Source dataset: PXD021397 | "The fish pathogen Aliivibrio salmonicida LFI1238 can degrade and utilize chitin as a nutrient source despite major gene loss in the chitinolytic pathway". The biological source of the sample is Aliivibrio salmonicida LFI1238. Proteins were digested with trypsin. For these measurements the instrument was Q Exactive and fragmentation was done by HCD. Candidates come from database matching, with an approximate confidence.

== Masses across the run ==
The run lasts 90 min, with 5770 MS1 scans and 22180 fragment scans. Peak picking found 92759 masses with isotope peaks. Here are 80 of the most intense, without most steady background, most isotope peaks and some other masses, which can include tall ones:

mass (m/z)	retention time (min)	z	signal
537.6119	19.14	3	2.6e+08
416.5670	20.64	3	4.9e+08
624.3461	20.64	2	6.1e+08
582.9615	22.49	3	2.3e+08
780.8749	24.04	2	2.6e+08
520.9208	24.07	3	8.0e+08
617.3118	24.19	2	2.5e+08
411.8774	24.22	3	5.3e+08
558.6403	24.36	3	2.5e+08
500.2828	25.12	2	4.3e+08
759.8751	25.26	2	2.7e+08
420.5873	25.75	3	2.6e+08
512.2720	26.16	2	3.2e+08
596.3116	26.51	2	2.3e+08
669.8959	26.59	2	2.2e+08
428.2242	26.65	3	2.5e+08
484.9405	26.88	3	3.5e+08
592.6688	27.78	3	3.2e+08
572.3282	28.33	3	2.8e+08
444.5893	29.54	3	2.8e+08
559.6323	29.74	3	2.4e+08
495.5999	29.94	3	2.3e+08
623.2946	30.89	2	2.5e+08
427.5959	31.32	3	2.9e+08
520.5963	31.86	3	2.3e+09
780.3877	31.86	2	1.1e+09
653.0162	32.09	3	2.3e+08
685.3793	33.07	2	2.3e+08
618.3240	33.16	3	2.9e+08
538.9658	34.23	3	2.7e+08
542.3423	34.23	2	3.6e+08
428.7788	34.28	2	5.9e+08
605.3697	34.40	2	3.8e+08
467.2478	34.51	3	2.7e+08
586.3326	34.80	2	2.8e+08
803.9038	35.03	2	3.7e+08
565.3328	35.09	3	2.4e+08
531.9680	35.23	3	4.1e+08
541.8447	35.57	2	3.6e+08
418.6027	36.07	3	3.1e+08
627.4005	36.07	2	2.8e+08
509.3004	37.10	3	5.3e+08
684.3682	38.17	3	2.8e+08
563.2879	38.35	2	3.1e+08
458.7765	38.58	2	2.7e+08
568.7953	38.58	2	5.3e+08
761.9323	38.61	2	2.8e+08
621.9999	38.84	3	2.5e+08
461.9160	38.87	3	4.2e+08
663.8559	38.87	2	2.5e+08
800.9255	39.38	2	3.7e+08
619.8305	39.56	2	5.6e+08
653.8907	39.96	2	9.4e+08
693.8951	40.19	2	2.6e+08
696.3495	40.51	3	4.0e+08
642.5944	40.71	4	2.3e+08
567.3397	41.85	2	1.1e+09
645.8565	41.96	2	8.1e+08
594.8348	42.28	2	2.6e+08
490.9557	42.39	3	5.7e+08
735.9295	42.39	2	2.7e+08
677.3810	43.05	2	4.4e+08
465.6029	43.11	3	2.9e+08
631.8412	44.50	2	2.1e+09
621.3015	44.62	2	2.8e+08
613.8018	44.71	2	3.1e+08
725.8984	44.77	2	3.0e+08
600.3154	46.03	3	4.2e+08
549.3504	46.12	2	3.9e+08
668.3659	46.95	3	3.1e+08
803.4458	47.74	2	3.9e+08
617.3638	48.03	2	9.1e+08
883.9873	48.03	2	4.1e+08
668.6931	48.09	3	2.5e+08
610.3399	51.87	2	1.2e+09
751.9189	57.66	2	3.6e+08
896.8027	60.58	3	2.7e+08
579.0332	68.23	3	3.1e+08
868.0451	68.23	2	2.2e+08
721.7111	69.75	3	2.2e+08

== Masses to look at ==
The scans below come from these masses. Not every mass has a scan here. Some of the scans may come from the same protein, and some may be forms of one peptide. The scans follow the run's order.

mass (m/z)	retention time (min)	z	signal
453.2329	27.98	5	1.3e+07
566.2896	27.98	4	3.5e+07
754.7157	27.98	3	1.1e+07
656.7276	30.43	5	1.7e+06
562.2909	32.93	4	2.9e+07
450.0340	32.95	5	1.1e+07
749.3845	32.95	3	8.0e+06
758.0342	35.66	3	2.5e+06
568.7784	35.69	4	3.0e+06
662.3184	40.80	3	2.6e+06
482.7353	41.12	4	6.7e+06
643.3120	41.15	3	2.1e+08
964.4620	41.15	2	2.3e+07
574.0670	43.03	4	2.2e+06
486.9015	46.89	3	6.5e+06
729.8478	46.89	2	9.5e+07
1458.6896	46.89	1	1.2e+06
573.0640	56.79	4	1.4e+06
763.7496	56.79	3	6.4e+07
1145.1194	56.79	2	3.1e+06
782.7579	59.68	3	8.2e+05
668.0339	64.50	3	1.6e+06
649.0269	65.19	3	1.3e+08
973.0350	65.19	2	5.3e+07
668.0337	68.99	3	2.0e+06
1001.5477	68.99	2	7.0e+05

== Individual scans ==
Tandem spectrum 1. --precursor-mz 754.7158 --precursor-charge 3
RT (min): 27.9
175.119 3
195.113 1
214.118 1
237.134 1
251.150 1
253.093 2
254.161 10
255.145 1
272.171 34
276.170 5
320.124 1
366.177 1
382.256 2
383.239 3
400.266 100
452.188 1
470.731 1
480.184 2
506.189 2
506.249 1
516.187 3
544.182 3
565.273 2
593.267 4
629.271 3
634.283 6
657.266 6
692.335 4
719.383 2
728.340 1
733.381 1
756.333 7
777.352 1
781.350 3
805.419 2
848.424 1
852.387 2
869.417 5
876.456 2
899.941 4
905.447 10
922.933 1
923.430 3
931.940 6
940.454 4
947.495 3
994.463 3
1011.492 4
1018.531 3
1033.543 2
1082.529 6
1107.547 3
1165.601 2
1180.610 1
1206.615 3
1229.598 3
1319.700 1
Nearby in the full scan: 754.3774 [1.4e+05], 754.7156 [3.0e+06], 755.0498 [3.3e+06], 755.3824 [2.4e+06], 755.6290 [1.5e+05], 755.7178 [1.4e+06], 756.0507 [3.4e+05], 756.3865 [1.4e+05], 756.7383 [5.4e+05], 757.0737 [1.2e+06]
What it could be:
  GSM[Oxidation]DHLVIAAAFKGEGFDPRK 0.99
Identified fragments: y3+ = 400.266 | y8+ = 905.447 | int(PR) = 254.161 | b7+ = 756.333 | b11+ = 1082.529 | b6+ = 657.266 | b18++ = 931.940 | int(FK) = 276.170 | b8+ = 869.417 | b10+ = 1011.492 | b6-CH4SO+ = 593.267 | b9+ = 940.454 | b7-CH4SO+ = 692.335 | b18-NH3++ = 923.430 | b5+ = 544.182 | b12+ = 1229.598 | b11-CH4SO+ = 1018.531 | y3-NH3+ = 383.239 | a5+ = 516.187 | a6+ = 629.271 | b10-CH4SO+ = 947.495 | b5-CH4SO+ = 480.184 | y6+ = 719.383 | y3-H2O+ = 382.256 | b8-CH4SO+ = 805.419 | y9+ = 1033.543 | b12-CH4SO+ = 1165.601 | b9-CH4SO+ = 876.456 | int(DH) = 253.093 | int(HL) = 251.150 | y7+ = 848.424 | a7+ = 728.340 | int(AAA) = 214.118 | b18-H2O++ = 922.933 | b10++ = 506.249 | int(DHL) = 366.177 | p-CH4SO+++ = 733.381 | b9++ = 470.731 | y10+ = 1180.610 | int(GFD) = 320.124

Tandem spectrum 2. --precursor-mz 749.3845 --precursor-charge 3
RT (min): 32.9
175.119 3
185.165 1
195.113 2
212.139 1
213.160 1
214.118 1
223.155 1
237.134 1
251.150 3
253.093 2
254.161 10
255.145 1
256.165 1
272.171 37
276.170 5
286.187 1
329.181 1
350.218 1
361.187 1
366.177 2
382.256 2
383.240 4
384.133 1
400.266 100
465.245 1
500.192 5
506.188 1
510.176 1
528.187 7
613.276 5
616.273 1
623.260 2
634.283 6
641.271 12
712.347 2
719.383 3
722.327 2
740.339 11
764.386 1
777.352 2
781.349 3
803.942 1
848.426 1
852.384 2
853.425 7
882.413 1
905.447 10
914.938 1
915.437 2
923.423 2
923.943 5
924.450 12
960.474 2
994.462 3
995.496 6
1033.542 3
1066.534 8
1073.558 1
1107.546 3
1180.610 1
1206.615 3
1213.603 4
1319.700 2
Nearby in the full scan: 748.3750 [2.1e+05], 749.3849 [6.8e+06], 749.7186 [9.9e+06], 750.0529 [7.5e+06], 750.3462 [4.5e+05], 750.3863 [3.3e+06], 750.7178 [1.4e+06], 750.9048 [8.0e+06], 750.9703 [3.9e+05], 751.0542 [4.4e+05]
Relative to scan 1, this peptide measures about 15.99 Da lighter. Shared peaks include that scan's y3+, y6+, y7+, y8+, y9+ and y10+. Moved by the same mass: scan 1's b5+ to 528.187, b6+ to 641.271, b7+ to 740.339, b8+ to 853.425, b10+ to 995.496.
What it could be:
  GSMDHLVIAAAFKGEGFDPRK 0.99
Identified fragments: y3+ = 400.266 | b6+ = 641.271 | b7+ = 740.339 | y8+ = 905.447 | int(PR) = 254.161 | b11+ = 1066.534 | b5+ = 528.187 | b8+ = 853.425 | b10+ = 995.496 | b18++ = 923.943 | int(FK) = 276.170 | a6+ = 613.276 | a5+ = 500.192 | b12+ = 1213.603 | y3-NH3+ = 383.240 | int(HL) = 251.150 | y6+ = 719.383 | y9+ = 1033.542 | y3-H2O+ = 382.256 | a7+ = 712.347 | int(DH) = 253.093 | b6-H2O+ = 623.260 | int(DHL) = 366.177 | b7-H2O+ = 722.327 | b18-NH3++ = 915.437 | int(HL-CO) = 223.155 | int(AAA) = 214.118 | y7+ = 848.426 | y2-NH3+ = 286.187 | b15++ = 764.386 | b5-H2O+ = 510.176 | y10+ = 1180.610 | int(LV-CO) = 185.165 | int(AAAF) = 361.187 | int(LV) = 213.160 | b18-H2O++ = 914.938 | int(HLV) = 350.218 | int(MDH) = 384.133 | int(DHLV) = 465.245 | int(IAA) = 256.165

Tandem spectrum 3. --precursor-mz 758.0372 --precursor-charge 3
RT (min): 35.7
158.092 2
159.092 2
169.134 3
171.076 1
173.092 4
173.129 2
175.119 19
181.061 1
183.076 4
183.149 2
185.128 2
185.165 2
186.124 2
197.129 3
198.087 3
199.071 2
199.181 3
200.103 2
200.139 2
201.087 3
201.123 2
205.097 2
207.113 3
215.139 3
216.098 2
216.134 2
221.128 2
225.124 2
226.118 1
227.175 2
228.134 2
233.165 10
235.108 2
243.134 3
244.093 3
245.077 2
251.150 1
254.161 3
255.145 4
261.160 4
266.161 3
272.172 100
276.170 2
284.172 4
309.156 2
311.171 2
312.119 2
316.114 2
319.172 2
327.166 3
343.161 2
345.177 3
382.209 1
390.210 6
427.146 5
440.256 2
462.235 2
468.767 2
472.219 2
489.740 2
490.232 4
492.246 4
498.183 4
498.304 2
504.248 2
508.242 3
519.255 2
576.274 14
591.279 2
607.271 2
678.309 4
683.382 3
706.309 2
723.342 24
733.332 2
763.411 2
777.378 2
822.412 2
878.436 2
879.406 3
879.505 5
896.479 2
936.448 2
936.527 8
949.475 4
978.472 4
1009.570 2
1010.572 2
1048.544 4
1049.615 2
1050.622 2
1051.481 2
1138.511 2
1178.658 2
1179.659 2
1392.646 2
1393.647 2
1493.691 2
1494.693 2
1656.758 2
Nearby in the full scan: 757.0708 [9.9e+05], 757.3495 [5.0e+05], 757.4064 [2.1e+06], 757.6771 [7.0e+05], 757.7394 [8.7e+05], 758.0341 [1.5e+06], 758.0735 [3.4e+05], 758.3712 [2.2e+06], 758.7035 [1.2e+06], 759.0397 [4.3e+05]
What it could be:
  ESKYTSWDQVVADFKTDPR 0.99
Identified fragments: y2+ = 272.172 | y1+ = 175.119 | b4-H2O+ = 490.232 | int(DFKT) = 492.246 | b3++ = 173.092 | y2-NH3+ = 255.145 | y8+ = 949.475 | b6-H2O+ = 678.309 | y9+ = 1048.544 | b3+ = 345.177 | b3-H2O+ = 327.166 | y2-H2O+ = 254.161 | int(DQ) = 244.093 | b4+ = 508.242 | b5-H2O+ = 591.279 | imm(W) = 159.092 | int(SK) = 216.134 | int(FK) = 276.170 | y1-NH3+ = 158.092 | int(QV-CO) = 200.139 | y7+ = 878.436 | int(ADFK) = 462.235 | y6+ = 763.411 | b14+ = 1656.758 | b2-H2O+ = 199.071 | int(QV) = 228.134 | int(DQ-CO) = 216.098 | int(DQV) = 343.161 | y6++ = 382.209
Probably co-isolated: EAEDAIKDM[Oxidation]LSDNVFGEAGSR (3+, m/z 757.35): b2+ = 201.087 | y3+ = 319.172 | y4+ = 390.210 | y5+ = 519.255 | y6+ = 576.274 | y7+ = 723.342 | y8+ = 822.412 | y9+ = 936.448 | y10+ = 1051.481 | y11+ = 1138.511

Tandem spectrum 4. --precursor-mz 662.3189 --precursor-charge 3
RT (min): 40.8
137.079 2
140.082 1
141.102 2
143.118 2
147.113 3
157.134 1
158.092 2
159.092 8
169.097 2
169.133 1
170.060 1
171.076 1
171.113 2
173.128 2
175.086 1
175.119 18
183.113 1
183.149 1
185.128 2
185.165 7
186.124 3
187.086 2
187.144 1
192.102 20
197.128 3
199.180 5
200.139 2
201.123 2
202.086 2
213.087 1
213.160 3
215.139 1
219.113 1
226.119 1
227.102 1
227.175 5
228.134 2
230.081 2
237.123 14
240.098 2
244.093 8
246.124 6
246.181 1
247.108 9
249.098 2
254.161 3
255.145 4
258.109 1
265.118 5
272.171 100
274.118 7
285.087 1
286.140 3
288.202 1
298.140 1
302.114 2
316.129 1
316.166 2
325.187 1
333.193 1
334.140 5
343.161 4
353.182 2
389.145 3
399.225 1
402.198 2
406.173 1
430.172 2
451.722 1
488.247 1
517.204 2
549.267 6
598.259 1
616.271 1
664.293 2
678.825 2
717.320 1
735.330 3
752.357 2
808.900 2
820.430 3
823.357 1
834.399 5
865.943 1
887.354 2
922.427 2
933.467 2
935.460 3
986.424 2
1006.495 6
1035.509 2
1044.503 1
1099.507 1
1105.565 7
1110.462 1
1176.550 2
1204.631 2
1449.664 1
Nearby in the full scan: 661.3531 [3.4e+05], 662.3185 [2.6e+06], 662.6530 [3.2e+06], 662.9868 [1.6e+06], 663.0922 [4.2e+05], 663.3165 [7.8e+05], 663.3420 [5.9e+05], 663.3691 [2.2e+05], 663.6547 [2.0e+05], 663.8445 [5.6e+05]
What it could be:
  YTSWDQVVADFK[Carbamidomethyl]TDPR 0.70
Identified fragments: y2+ = 272.171 | y1+ = 175.119 | a2+ = 237.123 | b2-H2O+ = 247.108 | int(DQ) = 244.093 | imm(W) = 159.092 | int(SW) = 274.118 | y9+ = 1105.565 | int(SW-CO) = 246.124 | y8+ = 1006.495 | int(DFK[Carbamidomethyl]T) = 549.267 | b2+ = 265.118 | b3-H2O+ = 334.140 | int(DQV) = 343.161 | y2-NH3+ = 255.145 | y7+ = 935.460 | int(SWD) = 389.145 | y2-H2O+ = 254.161 | int(VAD) = 286.140 | y6+ = 820.430 | int(K[Carbamidomethyl]TD) = 402.198 | int(VA-CO) = 143.118 | int(SWDQ) = 517.204 | y1-NH3+ = 158.092 | int(QV) = 228.134 | int(VA) = 171.113 | y10+ = 1204.631 | int(QV-CO) = 200.139 | int(WDQ) = 430.172 | int(WD) = 302.114 | y4+ = 488.247 | int(DP) = 213.087 | int(FK[Carbamidomethyl]) = 333.193

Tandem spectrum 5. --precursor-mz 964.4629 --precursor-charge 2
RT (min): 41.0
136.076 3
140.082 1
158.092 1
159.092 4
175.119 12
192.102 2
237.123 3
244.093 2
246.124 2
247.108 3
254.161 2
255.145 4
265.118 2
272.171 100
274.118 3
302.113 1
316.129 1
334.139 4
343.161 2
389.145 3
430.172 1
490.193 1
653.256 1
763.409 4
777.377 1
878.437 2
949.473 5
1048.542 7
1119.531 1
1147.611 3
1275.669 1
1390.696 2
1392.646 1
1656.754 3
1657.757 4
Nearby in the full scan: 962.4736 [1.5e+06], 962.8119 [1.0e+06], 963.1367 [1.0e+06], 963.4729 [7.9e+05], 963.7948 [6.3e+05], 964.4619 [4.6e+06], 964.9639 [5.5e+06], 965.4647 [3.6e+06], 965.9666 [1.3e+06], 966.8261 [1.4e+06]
Against scan 3, this peptide measures about 344.18 Da lighter. The peaks in common include that scan's y1+, y2+, y6+, y7+, y8+ and y9+.
What it could be:
  YTSWDQVVADFKTDPR 0.99
Identified fragments: y2+ = 272.171 | y1+ = 175.119 | y9+ = 1048.542 | y8+ = 949.473 | b3-H2O+ = 334.139 | y6+ = 763.409 | imm(W) = 159.092 | y2-NH3+ = 255.145 | b14+ 13C = 1657.757 | b14+ = 1656.754 | imm(Y) = 136.076 | int(SW) = 274.118 | b2-H2O+ = 247.108 | a2+ = 237.123 | int(SWD) = 389.145 | y10+ = 1147.611 | y2-H2O+ = 254.161 | int(SW-CO) = 246.124 | int(DQ) = 244.093 | b2+ = 265.118 | y12+ = 1390.696 | y7+ = 878.437 | int(DQV) = 343.161 | y1-NH3+ = 158.092 | y11+ = 1275.669 | int(WDQ) = 430.172 | int(WD) = 302.113 | int(TSWD) = 490.193 | b5+ = 653.256

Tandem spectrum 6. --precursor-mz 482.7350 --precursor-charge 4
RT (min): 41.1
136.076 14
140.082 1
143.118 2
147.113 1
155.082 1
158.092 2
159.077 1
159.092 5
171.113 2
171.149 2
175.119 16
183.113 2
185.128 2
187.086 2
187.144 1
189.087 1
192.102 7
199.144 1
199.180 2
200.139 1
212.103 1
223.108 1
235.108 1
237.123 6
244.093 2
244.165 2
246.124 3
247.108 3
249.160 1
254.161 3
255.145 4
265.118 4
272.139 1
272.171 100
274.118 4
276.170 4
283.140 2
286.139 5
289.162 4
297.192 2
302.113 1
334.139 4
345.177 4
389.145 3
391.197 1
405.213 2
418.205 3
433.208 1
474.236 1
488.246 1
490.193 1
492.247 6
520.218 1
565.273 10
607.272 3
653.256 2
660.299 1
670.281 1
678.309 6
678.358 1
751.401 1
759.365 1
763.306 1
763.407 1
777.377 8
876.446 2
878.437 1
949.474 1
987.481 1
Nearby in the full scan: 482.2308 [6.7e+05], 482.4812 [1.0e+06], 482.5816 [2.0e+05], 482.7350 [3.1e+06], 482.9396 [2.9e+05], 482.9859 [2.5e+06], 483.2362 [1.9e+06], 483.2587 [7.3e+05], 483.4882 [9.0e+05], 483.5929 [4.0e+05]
The same neutral mass as scan 5, at another charge and at about the same time. Shared peaks include that scan's b2+, b5+, y1+, y2+, y6+, y7+ and y8+.
What it could be:
  YTSWDQVVADFKTDPR 0.99
Identified fragments: y2+ = 272.171 | y1+ = 175.119 | imm(Y) = 136.076 | a2+ = 237.123 | int(DFKT) = 492.247 | int(VAD) = 286.139 | imm(W) = 159.092 | b3-H2O+ = 334.139 | int(SW) = 274.118 | int(FK) = 276.170 | b2+ = 265.118 | int(KTD) = 345.177 | int(SW-CO) = 246.124 | y2-H2O+ = 254.161 | int(SWD) = 389.145 | b2-H2O+ = 247.108 | int(DQ) = 244.093 | int(VA-CO) = 143.118 | int(VV-CO) = 171.149 | y1-NH3+ = 158.092 | b5+ = 653.256 | int(VA) = 171.113 | int(WD) = 302.113 | y7+ = 878.437 | y8+ = 949.474 | int(VADF) = 433.208 | int(VV) = 199.144 | y6+ = 763.407 | y4+ = 488.246 | b4-H2O+ = 520.218 | b6-H2O+ = 763.306 | int(TSWD) = 490.193 | int(TS) = 189.087 | int(DFK) = 391.197

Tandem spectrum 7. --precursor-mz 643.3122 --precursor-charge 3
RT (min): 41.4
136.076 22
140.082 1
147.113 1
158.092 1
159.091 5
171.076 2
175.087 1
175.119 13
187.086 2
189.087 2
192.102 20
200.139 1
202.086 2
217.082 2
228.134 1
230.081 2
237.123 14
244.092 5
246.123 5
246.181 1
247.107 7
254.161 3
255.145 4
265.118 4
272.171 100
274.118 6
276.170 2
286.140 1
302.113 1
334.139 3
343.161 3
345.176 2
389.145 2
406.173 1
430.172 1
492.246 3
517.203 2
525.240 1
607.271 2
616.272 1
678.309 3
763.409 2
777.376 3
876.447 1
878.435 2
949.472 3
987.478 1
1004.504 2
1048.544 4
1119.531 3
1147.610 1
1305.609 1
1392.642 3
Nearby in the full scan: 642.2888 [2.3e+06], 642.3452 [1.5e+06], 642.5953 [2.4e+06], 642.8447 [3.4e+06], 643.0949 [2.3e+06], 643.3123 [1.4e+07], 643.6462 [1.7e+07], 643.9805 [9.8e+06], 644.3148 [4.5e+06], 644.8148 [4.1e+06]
The same neutral mass as scan 5, in a different charge state and at about the same time. Recurring here: scan 5's b2+, y1+, y2+, y6+, y7+, y8+, y9+ and y10+.
What it could be:
  YTSWDQVVADFKTDPR 0.99
Identified fragments: y2+ = 272.171 | imm(Y) = 136.076 | a2+ = 237.123 | y1+ = 175.119 | b2-H2O+ = 247.107 | int(SW) = 274.118 | imm(W) = 159.091 | int(DQ) = 244.092 | int(SW-CO) = 246.123 | b2+ = 265.118 | y9+ = 1048.544 | y2-NH3+ = 255.145 | int(DQV) = 343.161 | y8+ = 949.472 | int(DFKT) = 492.246 | b3-H2O+ = 334.139 | y2-H2O+ = 254.161 | int(TD) = 217.082 | int(SWD) = 389.145 | int(FK) = 276.170 | y6+ = 763.409 | int(TS) = 189.087 | int(KTD) = 345.176 | y7+ = 878.435 | int(TS-H2O) = 171.076 | int(SWDQ) = 517.203 | y10+ = 1147.610 | int(VAD) = 286.140 | int(WD) = 302.113 | y1-NH3+ = 158.092 | int(WDQ) = 430.172 | int(QV) = 228.134 | int(QV-CO) = 200.139

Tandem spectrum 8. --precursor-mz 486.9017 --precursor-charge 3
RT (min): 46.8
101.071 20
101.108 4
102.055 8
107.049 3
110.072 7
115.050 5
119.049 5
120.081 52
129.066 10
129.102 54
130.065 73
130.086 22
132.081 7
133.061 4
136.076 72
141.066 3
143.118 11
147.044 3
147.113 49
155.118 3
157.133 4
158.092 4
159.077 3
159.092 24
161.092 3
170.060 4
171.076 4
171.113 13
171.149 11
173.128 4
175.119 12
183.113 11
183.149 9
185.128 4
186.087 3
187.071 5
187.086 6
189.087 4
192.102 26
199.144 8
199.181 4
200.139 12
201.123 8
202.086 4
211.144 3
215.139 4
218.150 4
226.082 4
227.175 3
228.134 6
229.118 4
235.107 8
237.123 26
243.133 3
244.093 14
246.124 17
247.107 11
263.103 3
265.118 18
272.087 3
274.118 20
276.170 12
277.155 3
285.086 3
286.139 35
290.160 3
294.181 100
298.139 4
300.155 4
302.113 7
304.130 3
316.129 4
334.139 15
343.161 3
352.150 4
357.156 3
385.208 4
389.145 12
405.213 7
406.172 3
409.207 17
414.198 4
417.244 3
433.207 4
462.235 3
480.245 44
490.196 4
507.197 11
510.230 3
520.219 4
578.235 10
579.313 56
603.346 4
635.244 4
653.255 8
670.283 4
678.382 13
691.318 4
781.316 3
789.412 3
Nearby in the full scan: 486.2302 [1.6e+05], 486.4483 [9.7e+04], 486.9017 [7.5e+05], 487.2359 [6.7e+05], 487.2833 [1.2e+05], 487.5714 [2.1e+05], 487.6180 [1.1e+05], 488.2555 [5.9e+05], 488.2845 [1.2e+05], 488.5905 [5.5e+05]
Against scan 6, this peptide measures about 469.23 Da lighter. The peaks in common include scan 6's b2+ and b5+. Shifted by that mass: that scan's y6+ to 294.181 (y2+ here), y7+ to 409.207 (y3+ here), y8+ to 480.245 (y4+ here).
What it could be:
  YTSWDQVVADFK 0.99
Identified fragments: y2+ = 294.181 | imm(Y) = 136.076 | y5+ = 579.313 | y1-H2O+ = 129.102 | imm(F) = 120.081 | y1+ = 147.113 | y4+ = 480.245 | int(VAD) = 286.139 | a2+ = 237.123 | imm(W) = 159.092 | y1-NH3+ = 130.086 | imm(Q) = 101.071 | int(SW) = 274.118 | b2+ = 265.118 | int(SW-CO) = 246.124 | y3+ = 409.207 | b3-H2O+ = 334.139 | int(DQ) = 244.093 | int(VA) = 171.113 | y6+ = 678.382 | int(QV-CO) = 200.139 | int(SWD) = 389.145 | y2-H2O+ = 276.170 | b2-H2O+ = 247.107 | int(VA-CO) = 143.118 | int(VV-CO) = 171.149 | b5+ = 653.255 | int(DF-CO) = 235.107 | int(VV) = 199.144 | int(WD) = 302.113 | int(QV) = 228.134 | int(AD) = 187.071 | int(TS-H2O) = 171.076 | b5-H2O+ = 635.244 | int(TSWD) = 490.196 | b3+ = 352.150 | int(VADF) = 433.207 | int(VVAD) = 385.208 | b4-H2O+ = 520.219 | imm(K) = 101.108 | int(TS) = 189.087 | int(DQV) = 343.161 | y4-H2O+ = 462.235 | y5++ = 290.160 | y2-NH3+ = 277.155 | b6+ = 781.316 | y7-NH3+ = 789.412 | int(AD-CO) = 159.077 | int(TS-CO) = 161.092 | int(DF) = 263.103

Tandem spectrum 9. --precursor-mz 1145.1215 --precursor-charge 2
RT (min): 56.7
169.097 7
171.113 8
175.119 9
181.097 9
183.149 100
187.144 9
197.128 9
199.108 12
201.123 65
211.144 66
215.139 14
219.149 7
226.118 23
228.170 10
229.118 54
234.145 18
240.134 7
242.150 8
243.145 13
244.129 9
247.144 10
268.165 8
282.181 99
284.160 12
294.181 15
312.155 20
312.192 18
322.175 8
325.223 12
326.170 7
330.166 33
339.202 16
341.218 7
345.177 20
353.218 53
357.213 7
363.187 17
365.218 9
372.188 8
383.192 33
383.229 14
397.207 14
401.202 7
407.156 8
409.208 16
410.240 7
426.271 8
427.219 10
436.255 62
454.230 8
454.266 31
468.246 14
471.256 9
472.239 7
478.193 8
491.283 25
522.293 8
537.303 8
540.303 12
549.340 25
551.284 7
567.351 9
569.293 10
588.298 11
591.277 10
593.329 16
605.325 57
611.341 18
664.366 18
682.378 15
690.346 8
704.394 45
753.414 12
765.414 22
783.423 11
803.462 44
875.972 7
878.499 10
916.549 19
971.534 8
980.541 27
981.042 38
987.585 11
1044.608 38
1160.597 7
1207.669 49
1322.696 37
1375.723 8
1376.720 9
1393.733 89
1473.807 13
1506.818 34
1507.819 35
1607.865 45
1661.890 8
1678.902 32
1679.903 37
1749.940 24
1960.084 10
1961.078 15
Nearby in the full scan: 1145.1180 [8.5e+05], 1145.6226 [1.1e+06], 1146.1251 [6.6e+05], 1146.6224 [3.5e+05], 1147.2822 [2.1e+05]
What it could be:
  DLTPIAATIADYGAIVVNKESK 0.99
Identified fragments: int(PI-CO) = 183.149 | int(PIA) = 282.181 | y13+ = 1393.733 | int(PI) = 211.144 | a2+ = 201.123 | y5+ = 605.325 | b2+ = 229.118 | int(PIAA) = 353.218 | y11+ = 1207.669 | y15+ = 1607.865 | y6+ = 704.394 | y7+ = 803.462 | y19++ 13C = 981.042 | y10+ = 1044.608 | y16+ 13C = 1679.903 | y12+ = 1322.696 | y14+ 13C = 1507.819 | y14+ = 1506.818 | b3+ = 330.166 | y16+ = 1678.902 | int(PIAAT) = 454.266 | y19++ = 980.541 | y4+ = 491.283 | y17+ = 1749.940 | int(AAT-H2O) = 226.118 | b8-H2O+ = 765.414 | y3-H2O+ = 345.177 | b3-H2O+ = 312.155 | y8+ = 916.549 | y2+ = 234.145 | b6+ = 611.341 | int(LTP) = 312.192 | b7-H2O+ = 664.366 | y3+ = 363.187 | b4-H2O+ = 409.208 | b6-H2O+ = 593.329 | b7+ = 682.378 | y19+ 13C = 1961.078 | int(LTP-H2O) = 294.181 | int(TPIA) = 383.229 | int(LT) = 215.139 | int(NK) = 243.145 | int(TP) = 199.108 | b5+ = 540.303 | b8+ = 783.423 | y9+ = 987.585 | y5-NH3+ = 588.298 | b4+ = 427.219 | y19+ = 1960.084 | b9-H2O+ = 878.499 | int(PIAATI) = 567.351 | y13-H2O+ 13C = 1376.720 | int(LT-CO) = 187.144 | int(LT-H2O) = 197.128 | int(VNKE) = 471.256 | int(AAT) = 244.129 | int(TP-H2O) = 181.097 | y13-H2O+ = 1375.723 | b5-H2O+ = 522.293 | int(TP-CO) = 171.113 | int(ADYG) = 407.156 | y16-NH3+ = 1661.890 | int(IVVN) = 426.271 | int(NKE) = 372.188 | y19-H2O++ = 971.534 | int(GAI) = 242.150 | int(TIAD) = 401.202 | int(GAIV) = 341.218 | int(IAAT) = 357.213

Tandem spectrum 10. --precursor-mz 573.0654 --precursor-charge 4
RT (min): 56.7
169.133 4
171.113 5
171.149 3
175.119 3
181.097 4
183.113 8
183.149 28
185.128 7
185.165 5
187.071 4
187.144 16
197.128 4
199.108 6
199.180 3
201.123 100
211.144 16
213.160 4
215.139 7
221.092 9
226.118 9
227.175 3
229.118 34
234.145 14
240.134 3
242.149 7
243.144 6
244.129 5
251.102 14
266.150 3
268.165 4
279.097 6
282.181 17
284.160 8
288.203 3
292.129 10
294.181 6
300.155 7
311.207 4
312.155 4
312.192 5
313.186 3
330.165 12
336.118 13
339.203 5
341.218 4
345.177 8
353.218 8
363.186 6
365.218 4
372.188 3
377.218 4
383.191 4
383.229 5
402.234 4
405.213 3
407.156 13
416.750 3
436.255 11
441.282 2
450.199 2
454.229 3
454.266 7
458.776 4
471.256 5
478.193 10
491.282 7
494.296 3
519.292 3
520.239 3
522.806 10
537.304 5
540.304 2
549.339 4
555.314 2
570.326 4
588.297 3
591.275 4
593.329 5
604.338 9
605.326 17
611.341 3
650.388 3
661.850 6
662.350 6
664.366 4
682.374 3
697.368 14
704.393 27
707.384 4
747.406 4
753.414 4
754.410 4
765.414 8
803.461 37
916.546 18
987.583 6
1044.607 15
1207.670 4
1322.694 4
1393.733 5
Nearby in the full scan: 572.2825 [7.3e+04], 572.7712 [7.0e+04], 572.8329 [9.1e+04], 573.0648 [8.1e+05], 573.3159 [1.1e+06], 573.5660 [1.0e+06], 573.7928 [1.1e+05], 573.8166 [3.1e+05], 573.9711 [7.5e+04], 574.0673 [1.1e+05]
Same neutral mass as scan 9, in a different charge state and at about the same time. Shared peaks include scan 9's y6+, y7+, y8+, y9+, y10+, y11+, y12+ and y13+.
What it could be:
  DLTPIAATIADYGAIVVNKESK 0.99
Identified fragments: a2+ = 201.123 | y7+ = 803.461 | b2+ = 229.118 | int(PI-CO) = 183.149 | y6+ = 704.393 | y8+ = 916.546 | y5+ = 605.326 | int(PIA) = 282.181 | int(LT-CO) = 187.144 | int(PI) = 211.144 | y10+ = 1044.607 | y2+ = 234.145 | y13++ = 697.368 | int(DY-CO) = 251.102 | int(ADYG) = 407.156 | int(DYG) = 336.118 | b3+ = 330.165 | int(YGA) = 292.129 | y10++ = 522.806 | y11++ = 604.338 | int(YG) = 221.092 | int(AAT-H2O) = 226.118 | y3-H2O+ = 345.177 | int(PIAA) = 353.218 | b8-H2O+ = 765.414 | int(GAI) = 242.149 | y4+ = 491.282 | int(LT) = 215.139 | int(IA) = 185.128 | int(IAD) = 300.155 | int(PIAAT) = 454.266 | y3+ = 363.186 | int(NK) = 243.144 | int(LTP-H2O) = 294.181 | y9+ = 987.583 | y12++ 13C = 662.350 | y12++ = 661.850 | int(TP) = 199.108 | int(DY) = 279.097 | int(TP-CO) = 171.113 | y13+ = 1393.733 | int(IV-CO) = 185.165 | int(LTP) = 312.192 | b6-H2O+ = 593.329 | int(AAT) = 244.129 | int(TPIA) = 383.229 | int(VNKE) = 471.256 | int(AD) = 187.071 | int(GAIV) = 341.218 | b7-H2O+ = 664.366 | y11+ = 1207.670 | int(IV) = 213.160 | y8++ = 458.776 | int(LT-H2O) = 197.128 | y12+ = 1322.694 | b3-H2O+ = 312.155 | y7++ = 402.234 | int(TP-H2O) = 181.097 | int(YGAI) = 405.213 | int(VVN) = 313.186 | y5-NH3+ = 588.297 | y9++ = 494.296 | b6+ = 611.341 | b7+ = 682.374 | int(NKE) = 372.188 | int(VVNK) = 441.282 | b5+ = 540.304

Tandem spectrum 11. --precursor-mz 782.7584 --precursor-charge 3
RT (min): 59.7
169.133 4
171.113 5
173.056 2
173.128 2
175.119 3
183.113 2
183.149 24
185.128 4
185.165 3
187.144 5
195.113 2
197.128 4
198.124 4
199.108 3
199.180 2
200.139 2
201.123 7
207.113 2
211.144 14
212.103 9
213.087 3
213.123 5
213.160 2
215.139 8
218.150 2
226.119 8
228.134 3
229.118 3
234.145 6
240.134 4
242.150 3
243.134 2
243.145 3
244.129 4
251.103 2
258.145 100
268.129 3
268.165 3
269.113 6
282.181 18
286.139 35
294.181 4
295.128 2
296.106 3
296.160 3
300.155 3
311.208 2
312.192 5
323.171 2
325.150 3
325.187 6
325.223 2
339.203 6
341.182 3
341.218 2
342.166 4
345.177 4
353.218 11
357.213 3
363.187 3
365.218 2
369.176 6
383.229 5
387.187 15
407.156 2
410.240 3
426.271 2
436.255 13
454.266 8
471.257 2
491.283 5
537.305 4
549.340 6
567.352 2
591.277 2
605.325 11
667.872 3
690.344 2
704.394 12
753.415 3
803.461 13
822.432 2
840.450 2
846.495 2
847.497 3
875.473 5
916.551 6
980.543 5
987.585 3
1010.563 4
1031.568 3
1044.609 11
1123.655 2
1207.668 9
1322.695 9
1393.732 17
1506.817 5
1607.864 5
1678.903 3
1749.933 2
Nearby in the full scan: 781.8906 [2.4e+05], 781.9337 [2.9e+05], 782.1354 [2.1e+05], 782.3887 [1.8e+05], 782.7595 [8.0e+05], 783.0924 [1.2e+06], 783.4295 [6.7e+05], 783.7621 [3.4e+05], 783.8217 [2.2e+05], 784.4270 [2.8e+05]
Relative to scan 10, the neutral mass is about 57.02 Da heavier. The peaks in common include that scan's y6+, y7+, y8+, y9+, y10+, y11+, y12+ and y13+. Moved by the same mass: that scan's b2+ to 286.139, b3+ to 387.187.
What it could be:
  [Carbamidomethyl]-DLTPIAATIADYGAIVVNKESK 0.85
  D[Carbamidomethyl]LTPIAATIADYGAIVVNKESK 0.05
Identified fragments (top candidate): a2+ = 258.145 | b2+ = 286.139 | int(PI-CO) = 183.149 | int(PIA) = 282.181 | y13+ = 1393.732 | b3+ = 387.187 | int(PI) = 211.144 | y7+ = 803.461 | y6+ = 704.394 | y10+ = 1044.609 | int(PIAA) = 353.218 | y5+ = 605.325 | y11+ = 1207.668 | y12+ = 1322.695 | int(PIAAT) = 454.266 | int(LT) = 215.139 | int(AAT-H2O) = 226.119 | b3-H2O+ = 369.176 | y8+ = 916.551 | y2+ = 234.145 | y19++ = 980.543 | int(TPIA) = 383.229 | y14+ = 1506.817 | y17++ = 875.473 | int(LT-CO) = 187.144 | y15+ = 1607.864 | int(TP-CO) = 171.113 | y4+ = 491.283 | int(LTP) = 312.192 | int(AAT) = 244.129 | int(IA) = 185.128 | int(LT-H2O) = 197.128 | int(LTP-H2O) = 294.181 | y3-H2O+ = 345.177 | int(IAD) = 300.155 | y9+ = 987.585 | y3+ = 363.187 | int(IAAT) = 357.213 | int(TP) = 199.108 | int(NK) = 243.145 | int(GAI) = 242.150 | y16+ = 1678.903 | int(IV-CO) = 185.165 | b2-H2O+ = 268.129 | int(PIAATI) = 567.352 | int(IVVN) = 426.271 | b8-H2O+ = 822.432 | int(IV) = 213.160 | y17+ = 1749.933 | b1+ = 173.056 | b8+ = 840.450 | int(VNKE) = 471.257 | int(ADYG) = 407.156 | int(GAIV) = 341.218

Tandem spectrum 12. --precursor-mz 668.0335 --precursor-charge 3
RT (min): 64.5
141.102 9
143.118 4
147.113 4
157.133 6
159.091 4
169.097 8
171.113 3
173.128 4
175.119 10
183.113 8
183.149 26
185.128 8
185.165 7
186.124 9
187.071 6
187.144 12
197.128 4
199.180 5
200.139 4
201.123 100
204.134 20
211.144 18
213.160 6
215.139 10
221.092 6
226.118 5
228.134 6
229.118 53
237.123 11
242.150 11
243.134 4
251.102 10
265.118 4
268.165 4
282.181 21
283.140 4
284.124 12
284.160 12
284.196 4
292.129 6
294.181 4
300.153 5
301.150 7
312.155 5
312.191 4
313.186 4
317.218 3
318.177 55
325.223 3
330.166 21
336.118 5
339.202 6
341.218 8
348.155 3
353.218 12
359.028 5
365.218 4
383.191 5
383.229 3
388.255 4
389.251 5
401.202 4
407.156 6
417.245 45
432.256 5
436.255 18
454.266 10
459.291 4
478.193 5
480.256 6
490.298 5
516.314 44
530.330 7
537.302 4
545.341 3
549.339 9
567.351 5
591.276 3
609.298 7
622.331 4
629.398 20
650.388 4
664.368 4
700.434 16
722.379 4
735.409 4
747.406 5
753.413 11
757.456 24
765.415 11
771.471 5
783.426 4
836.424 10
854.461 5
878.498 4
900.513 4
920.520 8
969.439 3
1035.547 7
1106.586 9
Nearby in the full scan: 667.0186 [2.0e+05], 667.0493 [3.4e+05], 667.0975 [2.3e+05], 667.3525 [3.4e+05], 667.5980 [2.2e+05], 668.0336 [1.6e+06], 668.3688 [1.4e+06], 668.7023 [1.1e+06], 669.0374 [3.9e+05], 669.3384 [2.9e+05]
What it could be: no confident match

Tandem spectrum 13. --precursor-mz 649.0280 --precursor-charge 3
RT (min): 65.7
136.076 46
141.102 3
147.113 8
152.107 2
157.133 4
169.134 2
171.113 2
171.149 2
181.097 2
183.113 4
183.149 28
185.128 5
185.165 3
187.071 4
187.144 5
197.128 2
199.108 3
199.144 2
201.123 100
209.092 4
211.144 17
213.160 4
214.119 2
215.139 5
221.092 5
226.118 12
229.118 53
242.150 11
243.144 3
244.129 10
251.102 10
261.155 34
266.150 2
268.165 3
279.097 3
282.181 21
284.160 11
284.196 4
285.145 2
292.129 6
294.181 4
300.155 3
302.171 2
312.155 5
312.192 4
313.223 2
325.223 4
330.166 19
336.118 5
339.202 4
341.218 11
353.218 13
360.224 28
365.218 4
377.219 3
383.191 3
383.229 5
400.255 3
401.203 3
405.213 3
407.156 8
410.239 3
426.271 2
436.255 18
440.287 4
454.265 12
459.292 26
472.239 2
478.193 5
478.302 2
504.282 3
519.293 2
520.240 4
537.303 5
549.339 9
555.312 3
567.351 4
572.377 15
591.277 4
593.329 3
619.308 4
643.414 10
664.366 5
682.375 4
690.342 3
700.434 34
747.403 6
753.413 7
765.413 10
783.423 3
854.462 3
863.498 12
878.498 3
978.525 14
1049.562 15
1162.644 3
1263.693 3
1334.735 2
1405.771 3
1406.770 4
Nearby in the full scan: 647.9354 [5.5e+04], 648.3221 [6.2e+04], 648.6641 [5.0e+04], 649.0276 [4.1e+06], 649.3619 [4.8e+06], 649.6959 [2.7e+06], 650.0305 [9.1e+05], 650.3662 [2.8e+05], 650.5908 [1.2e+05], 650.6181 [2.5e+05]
Against scan 9, this peptide measures about 344.17 Da lighter. The peaks in common include that scan's b2+, b3+, b7+ and b8+. Shifted by that mass: that scan's y4+ to 147.113 (y1+ here), y5+ to 261.155 (y2+ here), y6+ to 360.224 (y3+ here), y7+ to 459.292 (y4+ here), y8+ to 572.377 (y5+ here).
What it could be:
  DLTPIAATIADYGAIVVNK 0.99
Identified fragments: a2+ = 201.123 | b2+ = 229.118 | imm(Y) = 136.076 | y7+ = 700.434 | y2+ = 261.155 | y3+ = 360.224 | int(PI-CO) = 183.149 | y4+ = 459.292 | int(PIA) = 282.181 | b3+ = 330.166 | int(PI) = 211.144 | y5+ = 572.377 | y10+ = 1049.562 | y9+ = 978.525 | int(PIAA) = 353.218 | y8+ = 863.498 | int(PIAAT) = 454.265 | int(GAIV) = 341.218 | int(GAI) = 242.150 | b8-H2O+ = 765.413 | y2-NH3+ = 244.129 | int(DY-CO) = 251.102 | y6+ = 643.414 | y1+ = 147.113 | int(ADYG) = 407.156 | int(YGA) = 292.129 | int(LT-CO) = 187.144 | int(LT) = 215.139 | int(IA) = 185.128 | b7-H2O+ = 664.366 | int(YG) = 221.092 | int(TPIA) = 383.229 | b3-H2O+ = 312.155 | int(DYG) = 336.118 | int(AD) = 187.071 | int(LTP-H2O) = 294.181 | int(IV) = 213.160 | b7+ = 682.375 | y14+ 13C = 1406.770 | int(PIAATI) = 567.351 | int(LTP) = 312.192 | int(AIV) = 284.196 | int(IA-CO) = 157.133 | int(DY) = 279.097 | y11+ = 1162.644 | b9-H2O+ = 878.498 | y12+ = 1263.693 | int(IAD) = 300.155 | y14+ = 1405.771 | int(IV-CO) = 185.165 | int(YGAI) = 405.213 | int(TIAD) = 401.203 | y2-H2O+ = 243.144 | b8+ = 783.423 | b6-H2O+ = 593.329 | int(TP) = 199.108 | a3+ = 302.171 | int(TP-H2O) = 181.097 | int(LT-H2O) = 197.128 | y13+ = 1334.735 | int(TP-CO) = 171.113 | int(VN) = 214.119 | int(VV) = 199.144 | int(VV-CO) = 171.149 | int(IVVN) = 426.271

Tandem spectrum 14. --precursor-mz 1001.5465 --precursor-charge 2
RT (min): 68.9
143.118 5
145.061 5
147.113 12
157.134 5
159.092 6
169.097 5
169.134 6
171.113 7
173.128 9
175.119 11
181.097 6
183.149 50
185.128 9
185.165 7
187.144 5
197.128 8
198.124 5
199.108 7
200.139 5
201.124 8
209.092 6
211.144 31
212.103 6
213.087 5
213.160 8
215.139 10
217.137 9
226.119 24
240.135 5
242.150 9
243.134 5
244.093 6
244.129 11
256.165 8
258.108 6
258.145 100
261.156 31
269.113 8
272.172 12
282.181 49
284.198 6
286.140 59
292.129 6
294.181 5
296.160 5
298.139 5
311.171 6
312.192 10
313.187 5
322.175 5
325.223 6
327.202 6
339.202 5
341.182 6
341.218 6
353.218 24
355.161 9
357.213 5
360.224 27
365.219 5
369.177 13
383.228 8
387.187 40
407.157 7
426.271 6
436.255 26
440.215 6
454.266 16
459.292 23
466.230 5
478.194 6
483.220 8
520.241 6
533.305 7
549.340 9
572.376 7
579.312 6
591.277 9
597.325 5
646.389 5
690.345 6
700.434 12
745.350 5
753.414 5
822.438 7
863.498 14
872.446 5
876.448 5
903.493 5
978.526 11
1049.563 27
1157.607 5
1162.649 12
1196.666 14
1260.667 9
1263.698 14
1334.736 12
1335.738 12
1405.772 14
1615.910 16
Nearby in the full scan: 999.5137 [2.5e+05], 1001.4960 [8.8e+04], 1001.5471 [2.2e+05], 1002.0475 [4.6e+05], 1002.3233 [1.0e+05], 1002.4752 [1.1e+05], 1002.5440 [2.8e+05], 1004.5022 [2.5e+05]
Relative to scan 13, the neutral mass is about 57.02 Da heavier. Recurring here: that scan's y7+, y8+, y9+, y10+, y11+, y12+, y13+ and y14+. Shifted by that mass: scan 13's b2+ to 286.140, b3+ to 387.187.
What it could be:
  [Carbamidomethyl]-DLTPIAATIADYGAIVVNK 0.70
Identified fragments: a2+ = 258.145 | b2+ = 286.140 | int(PI-CO) = 183.149 | int(PIA) = 282.181 | b3+ = 387.187 | int(PI) = 211.144 | y2+ = 261.156 | y10+ = 1049.563 | y3+ = 360.224 | int(PIAA) = 353.218 | y4+ = 459.292 | y16+ = 1615.910 | int(PIAAT) = 454.266 | y14+ = 1405.772 | y12+ = 1263.698 | y8+ = 863.498 | b3-H2O+ = 369.177 | y11+ = 1162.649 | y7+ = 700.434 | y13+ 13C = 1335.738 | y1+ = 147.113 | y13+ = 1334.736 | y9+ = 978.526 | y2-NH3+ = 244.129 | int(LTP) = 312.192 | int(LT) = 215.139 | int(GAI) = 242.150 | int(IA) = 185.128 | int(LT-H2O) = 197.128 | int(TPIA) = 383.228 | int(IAA) = 256.165 | int(IV) = 213.160 | int(TP) = 199.108 | int(IV-CO) = 185.165 | int(ADYG) = 407.157 | y5+ = 572.376 | int(TP-CO) = 171.113 | b8-H2O+ = 822.438 | int(GAIV) = 341.218 | int(TP-H2O) = 181.097 | int(YGA) = 292.129 | int(IVVN) = 426.271 | b5-H2O+ = 579.312 | int(AIV) = 284.198 | int(IA-CO) = 157.134 | b4-H2O+ = 466.230 | int(LT-CO) = 187.144 | int(LTP-H2O) = 294.181 | b5+ = 597.325 | int(IAAT) = 357.213 | int(VVN) = 313.187 | a1+ = 145.061

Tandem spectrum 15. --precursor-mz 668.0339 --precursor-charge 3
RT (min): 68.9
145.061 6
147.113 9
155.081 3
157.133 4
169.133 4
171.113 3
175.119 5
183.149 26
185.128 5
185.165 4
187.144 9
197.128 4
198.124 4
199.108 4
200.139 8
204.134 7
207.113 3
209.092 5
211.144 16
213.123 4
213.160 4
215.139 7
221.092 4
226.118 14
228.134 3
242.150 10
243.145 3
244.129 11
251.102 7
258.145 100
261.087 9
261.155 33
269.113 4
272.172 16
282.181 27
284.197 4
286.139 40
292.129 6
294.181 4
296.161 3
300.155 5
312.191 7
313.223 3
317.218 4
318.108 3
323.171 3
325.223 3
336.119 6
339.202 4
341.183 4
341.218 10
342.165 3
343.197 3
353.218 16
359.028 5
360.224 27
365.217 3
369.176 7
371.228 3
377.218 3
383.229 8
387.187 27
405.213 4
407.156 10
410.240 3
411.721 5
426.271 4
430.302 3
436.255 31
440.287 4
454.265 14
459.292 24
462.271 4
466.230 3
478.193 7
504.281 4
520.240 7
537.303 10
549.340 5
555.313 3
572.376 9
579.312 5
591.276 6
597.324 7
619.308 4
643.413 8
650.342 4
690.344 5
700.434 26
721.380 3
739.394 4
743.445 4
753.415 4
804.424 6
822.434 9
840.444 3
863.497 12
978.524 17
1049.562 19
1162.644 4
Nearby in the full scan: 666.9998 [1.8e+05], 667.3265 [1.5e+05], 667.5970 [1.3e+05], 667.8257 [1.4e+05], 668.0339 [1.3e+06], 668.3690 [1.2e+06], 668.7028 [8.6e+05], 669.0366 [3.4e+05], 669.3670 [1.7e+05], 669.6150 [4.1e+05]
Against scan 13, this peptide measures about 57.02 Da heavier. The peaks in common include that scan's y4+, y5+, y6+, y7+, y8+, y9+, y10+ and y11+. Shifted by that mass: that scan's b2+ to 286.139, b3+ to 387.187, b7+ to 739.394, b8+ to 840.444.
What it could be:
  [Carbamidomethyl]-DLTPIAATIADYGAIVVNK 0.70
Identified fragments: a2+ = 258.145 | b2+ = 286.139 | y2+ = 261.155 | int(PIA) = 282.181 | y3+ = 360.224 | b3+ = 387.187 | int(PI-CO) = 183.149 | y7+ = 700.434 | y4+ = 459.292 | y10+ = 1049.562 | y9+ = 978.524 | int(PIAA) = 353.218 | int(PI) = 211.144 | int(PIAAT) = 454.265 | y8+ = 863.497 | y2-NH3+ = 244.129 | int(GAIV) = 341.218 | int(GAI) = 242.150 | int(ADYG) = 407.156 | b8-H2O+ = 822.434 | y5+ = 572.376 | y1+ = 147.113 | int(LT-CO) = 187.144 | int(TPIA) = 383.229 | y6+ = 643.413 | int(LT) = 215.139 | b3-H2O+ = 369.176 | b5+ = 597.324 | int(LTP) = 312.191 | int(YGA) = 292.129 | int(DYG) = 336.119 | a1+ = 145.061 | int(IA) = 185.128 | int(IAD) = 300.155 | b5-H2O+ = 579.312 | int(IV) = 213.160 | int(YG) = 221.092 | int(IV-CO) = 185.165 | b7+ = 739.394 | int(LT-H2O) = 197.128 | int(AIV) = 284.197 | int(YGAI) = 405.213 | int(LTP-H2O) = 294.181 | y11+ = 1162.644 | int(IA-CO) = 157.133 | int(IVVN) = 426.271 | int(TP) = 199.108 | b4-H2O+ = 466.230 | b8+ = 840.444 | int(TP-CO) = 171.113 | b7-H2O+ = 721.380 | y2-H2O+ = 243.145 | y3-NH3+ = 343.197

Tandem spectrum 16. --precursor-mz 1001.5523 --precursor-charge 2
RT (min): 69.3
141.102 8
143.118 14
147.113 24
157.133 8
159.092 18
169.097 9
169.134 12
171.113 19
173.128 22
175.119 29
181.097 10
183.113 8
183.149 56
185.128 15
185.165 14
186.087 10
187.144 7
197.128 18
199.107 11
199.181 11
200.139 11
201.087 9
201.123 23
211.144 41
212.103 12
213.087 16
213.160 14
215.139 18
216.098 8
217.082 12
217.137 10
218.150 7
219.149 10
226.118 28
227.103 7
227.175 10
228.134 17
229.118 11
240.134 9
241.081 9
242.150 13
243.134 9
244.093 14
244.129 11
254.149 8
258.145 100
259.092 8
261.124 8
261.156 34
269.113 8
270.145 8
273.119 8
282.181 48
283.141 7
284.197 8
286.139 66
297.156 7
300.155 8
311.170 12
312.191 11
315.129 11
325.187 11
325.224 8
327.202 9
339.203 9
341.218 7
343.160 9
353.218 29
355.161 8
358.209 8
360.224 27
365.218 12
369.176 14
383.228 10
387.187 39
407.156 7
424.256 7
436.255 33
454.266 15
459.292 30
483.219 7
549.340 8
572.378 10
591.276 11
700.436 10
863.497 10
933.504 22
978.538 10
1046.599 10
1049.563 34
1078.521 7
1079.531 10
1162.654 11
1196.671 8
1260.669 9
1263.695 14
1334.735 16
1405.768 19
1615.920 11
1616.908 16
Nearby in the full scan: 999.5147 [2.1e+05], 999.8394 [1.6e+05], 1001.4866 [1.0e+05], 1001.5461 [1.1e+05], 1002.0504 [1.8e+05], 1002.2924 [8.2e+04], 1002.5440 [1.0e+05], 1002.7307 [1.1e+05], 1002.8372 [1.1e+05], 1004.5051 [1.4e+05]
What it could be:
  [Carbamidomethyl]-DLTPIAATIADYGAIVVNK 0.35
Identified fragments: a2+ = 258.145 | b2+ = 286.139 | int(PIA) = 282.181 | b3+ = 387.187 | y10+ = 1049.563 | y2+ = 261.156 | y4+ = 459.292 | int(PIAA) = 353.218 | y3+ = 360.224 | y1+ = 147.113 | y14+ = 1405.768 | y13+ = 1334.735 | int(PIAAT) = 454.266 | y12+ = 1263.695 | b3-H2O+ = 369.176 | int(GAI) = 242.150 | int(LTP) = 312.191 | y16+ = 1615.920 | y2-NH3+ = 244.129 | y11+ = 1162.654 | int(TPIA) = 383.228 | y5+ = 572.378 | y8+ = 863.497 | y7+ = 700.436 | int(AIV) = 284.197 | int(IAD) = 300.155 | int(GAIV) = 341.218 | int(ADYG) = 407.156

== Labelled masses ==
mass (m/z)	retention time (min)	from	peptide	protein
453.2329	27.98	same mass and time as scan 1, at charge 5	GSM[Oxidation]DHLVIAAAFKGEGFDPRK	Exported protein (B6EIK7)
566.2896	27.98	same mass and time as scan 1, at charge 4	GSM[Oxidation]DHLVIAAAFKGEGFDPRK	Exported protein (B6EIK7)
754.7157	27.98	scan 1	GSM[Oxidation]DHLVIAAAFKGEGFDPRK	Exported protein (B6EIK7)
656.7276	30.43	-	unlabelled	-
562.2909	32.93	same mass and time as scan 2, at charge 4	GSMDHLVIAAAFKGEGFDPRK	Exported protein (B6EIK7)
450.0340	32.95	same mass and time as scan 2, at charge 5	GSMDHLVIAAAFKGEGFDPRK	Exported protein (B6EIK7)
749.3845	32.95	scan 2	GSMDHLVIAAAFKGEGFDPRK	Exported protein (B6EIK7)
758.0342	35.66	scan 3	ESKYTSWDQVVADFKTDPR	Exported protein (B6EIK7)
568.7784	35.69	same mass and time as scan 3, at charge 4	ESKYTSWDQVVADFKTDPR	Exported protein (B6EIK7)
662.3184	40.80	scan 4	YTSWDQVVADFK[Carbamidomethyl]TDPR (uncertain)	Exported protein (B6EIK7), if the peptide is right
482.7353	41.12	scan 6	YTSWDQVVADFKTDPR	Exported protein (B6EIK7)
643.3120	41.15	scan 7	YTSWDQVVADFKTDPR	Exported protein (B6EIK7)
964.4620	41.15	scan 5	YTSWDQVVADFKTDPR	Exported protein (B6EIK7)
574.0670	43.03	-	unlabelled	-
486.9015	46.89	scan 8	YTSWDQVVADFK	Exported protein (B6EIK7)
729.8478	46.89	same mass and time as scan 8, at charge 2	YTSWDQVVADFK	Exported protein (B6EIK7)
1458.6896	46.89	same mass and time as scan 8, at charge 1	YTSWDQVVADFK	Exported protein (B6EIK7)
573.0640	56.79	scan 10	DLTPIAATIADYGAIVVNKESK	Exported protein (B6EIK7)
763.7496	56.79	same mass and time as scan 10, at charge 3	DLTPIAATIADYGAIVVNKESK	Exported protein (B6EIK7)
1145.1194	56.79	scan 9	DLTPIAATIADYGAIVVNKESK	Exported protein (B6EIK7)
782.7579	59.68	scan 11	[Carbamidomethyl]-DLTPIAATIADYGAIVVNKESK (site uncertain)	Exported protein (B6EIK7)
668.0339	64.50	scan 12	unlabelled	-
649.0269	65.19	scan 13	DLTPIAATIADYGAIVVNK	Exported protein (B6EIK7)
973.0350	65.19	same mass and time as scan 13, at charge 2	DLTPIAATIADYGAIVVNK	Exported protein (B6EIK7)
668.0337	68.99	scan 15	[Carbamidomethyl]-DLTPIAATIADYGAIVVNK (uncertain)	Exported protein (B6EIK7), if the peptide is right
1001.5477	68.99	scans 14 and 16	[Carbamidomethyl]-DLTPIAATIADYGAIVVNK (uncertain)	Exported protein (B6EIK7), if the peptide is right

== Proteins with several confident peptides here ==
- Scans 1, 2, 3, 5, 6, 7, 8, 9, 10, 11 and 13: 6 peptides of Exported protein (VSAL_I2192, B6EIK7). These scans cover residues 117-154 and 165-185 of its 328 residues. Scans 4, 14, 15 and 16 may belong here too.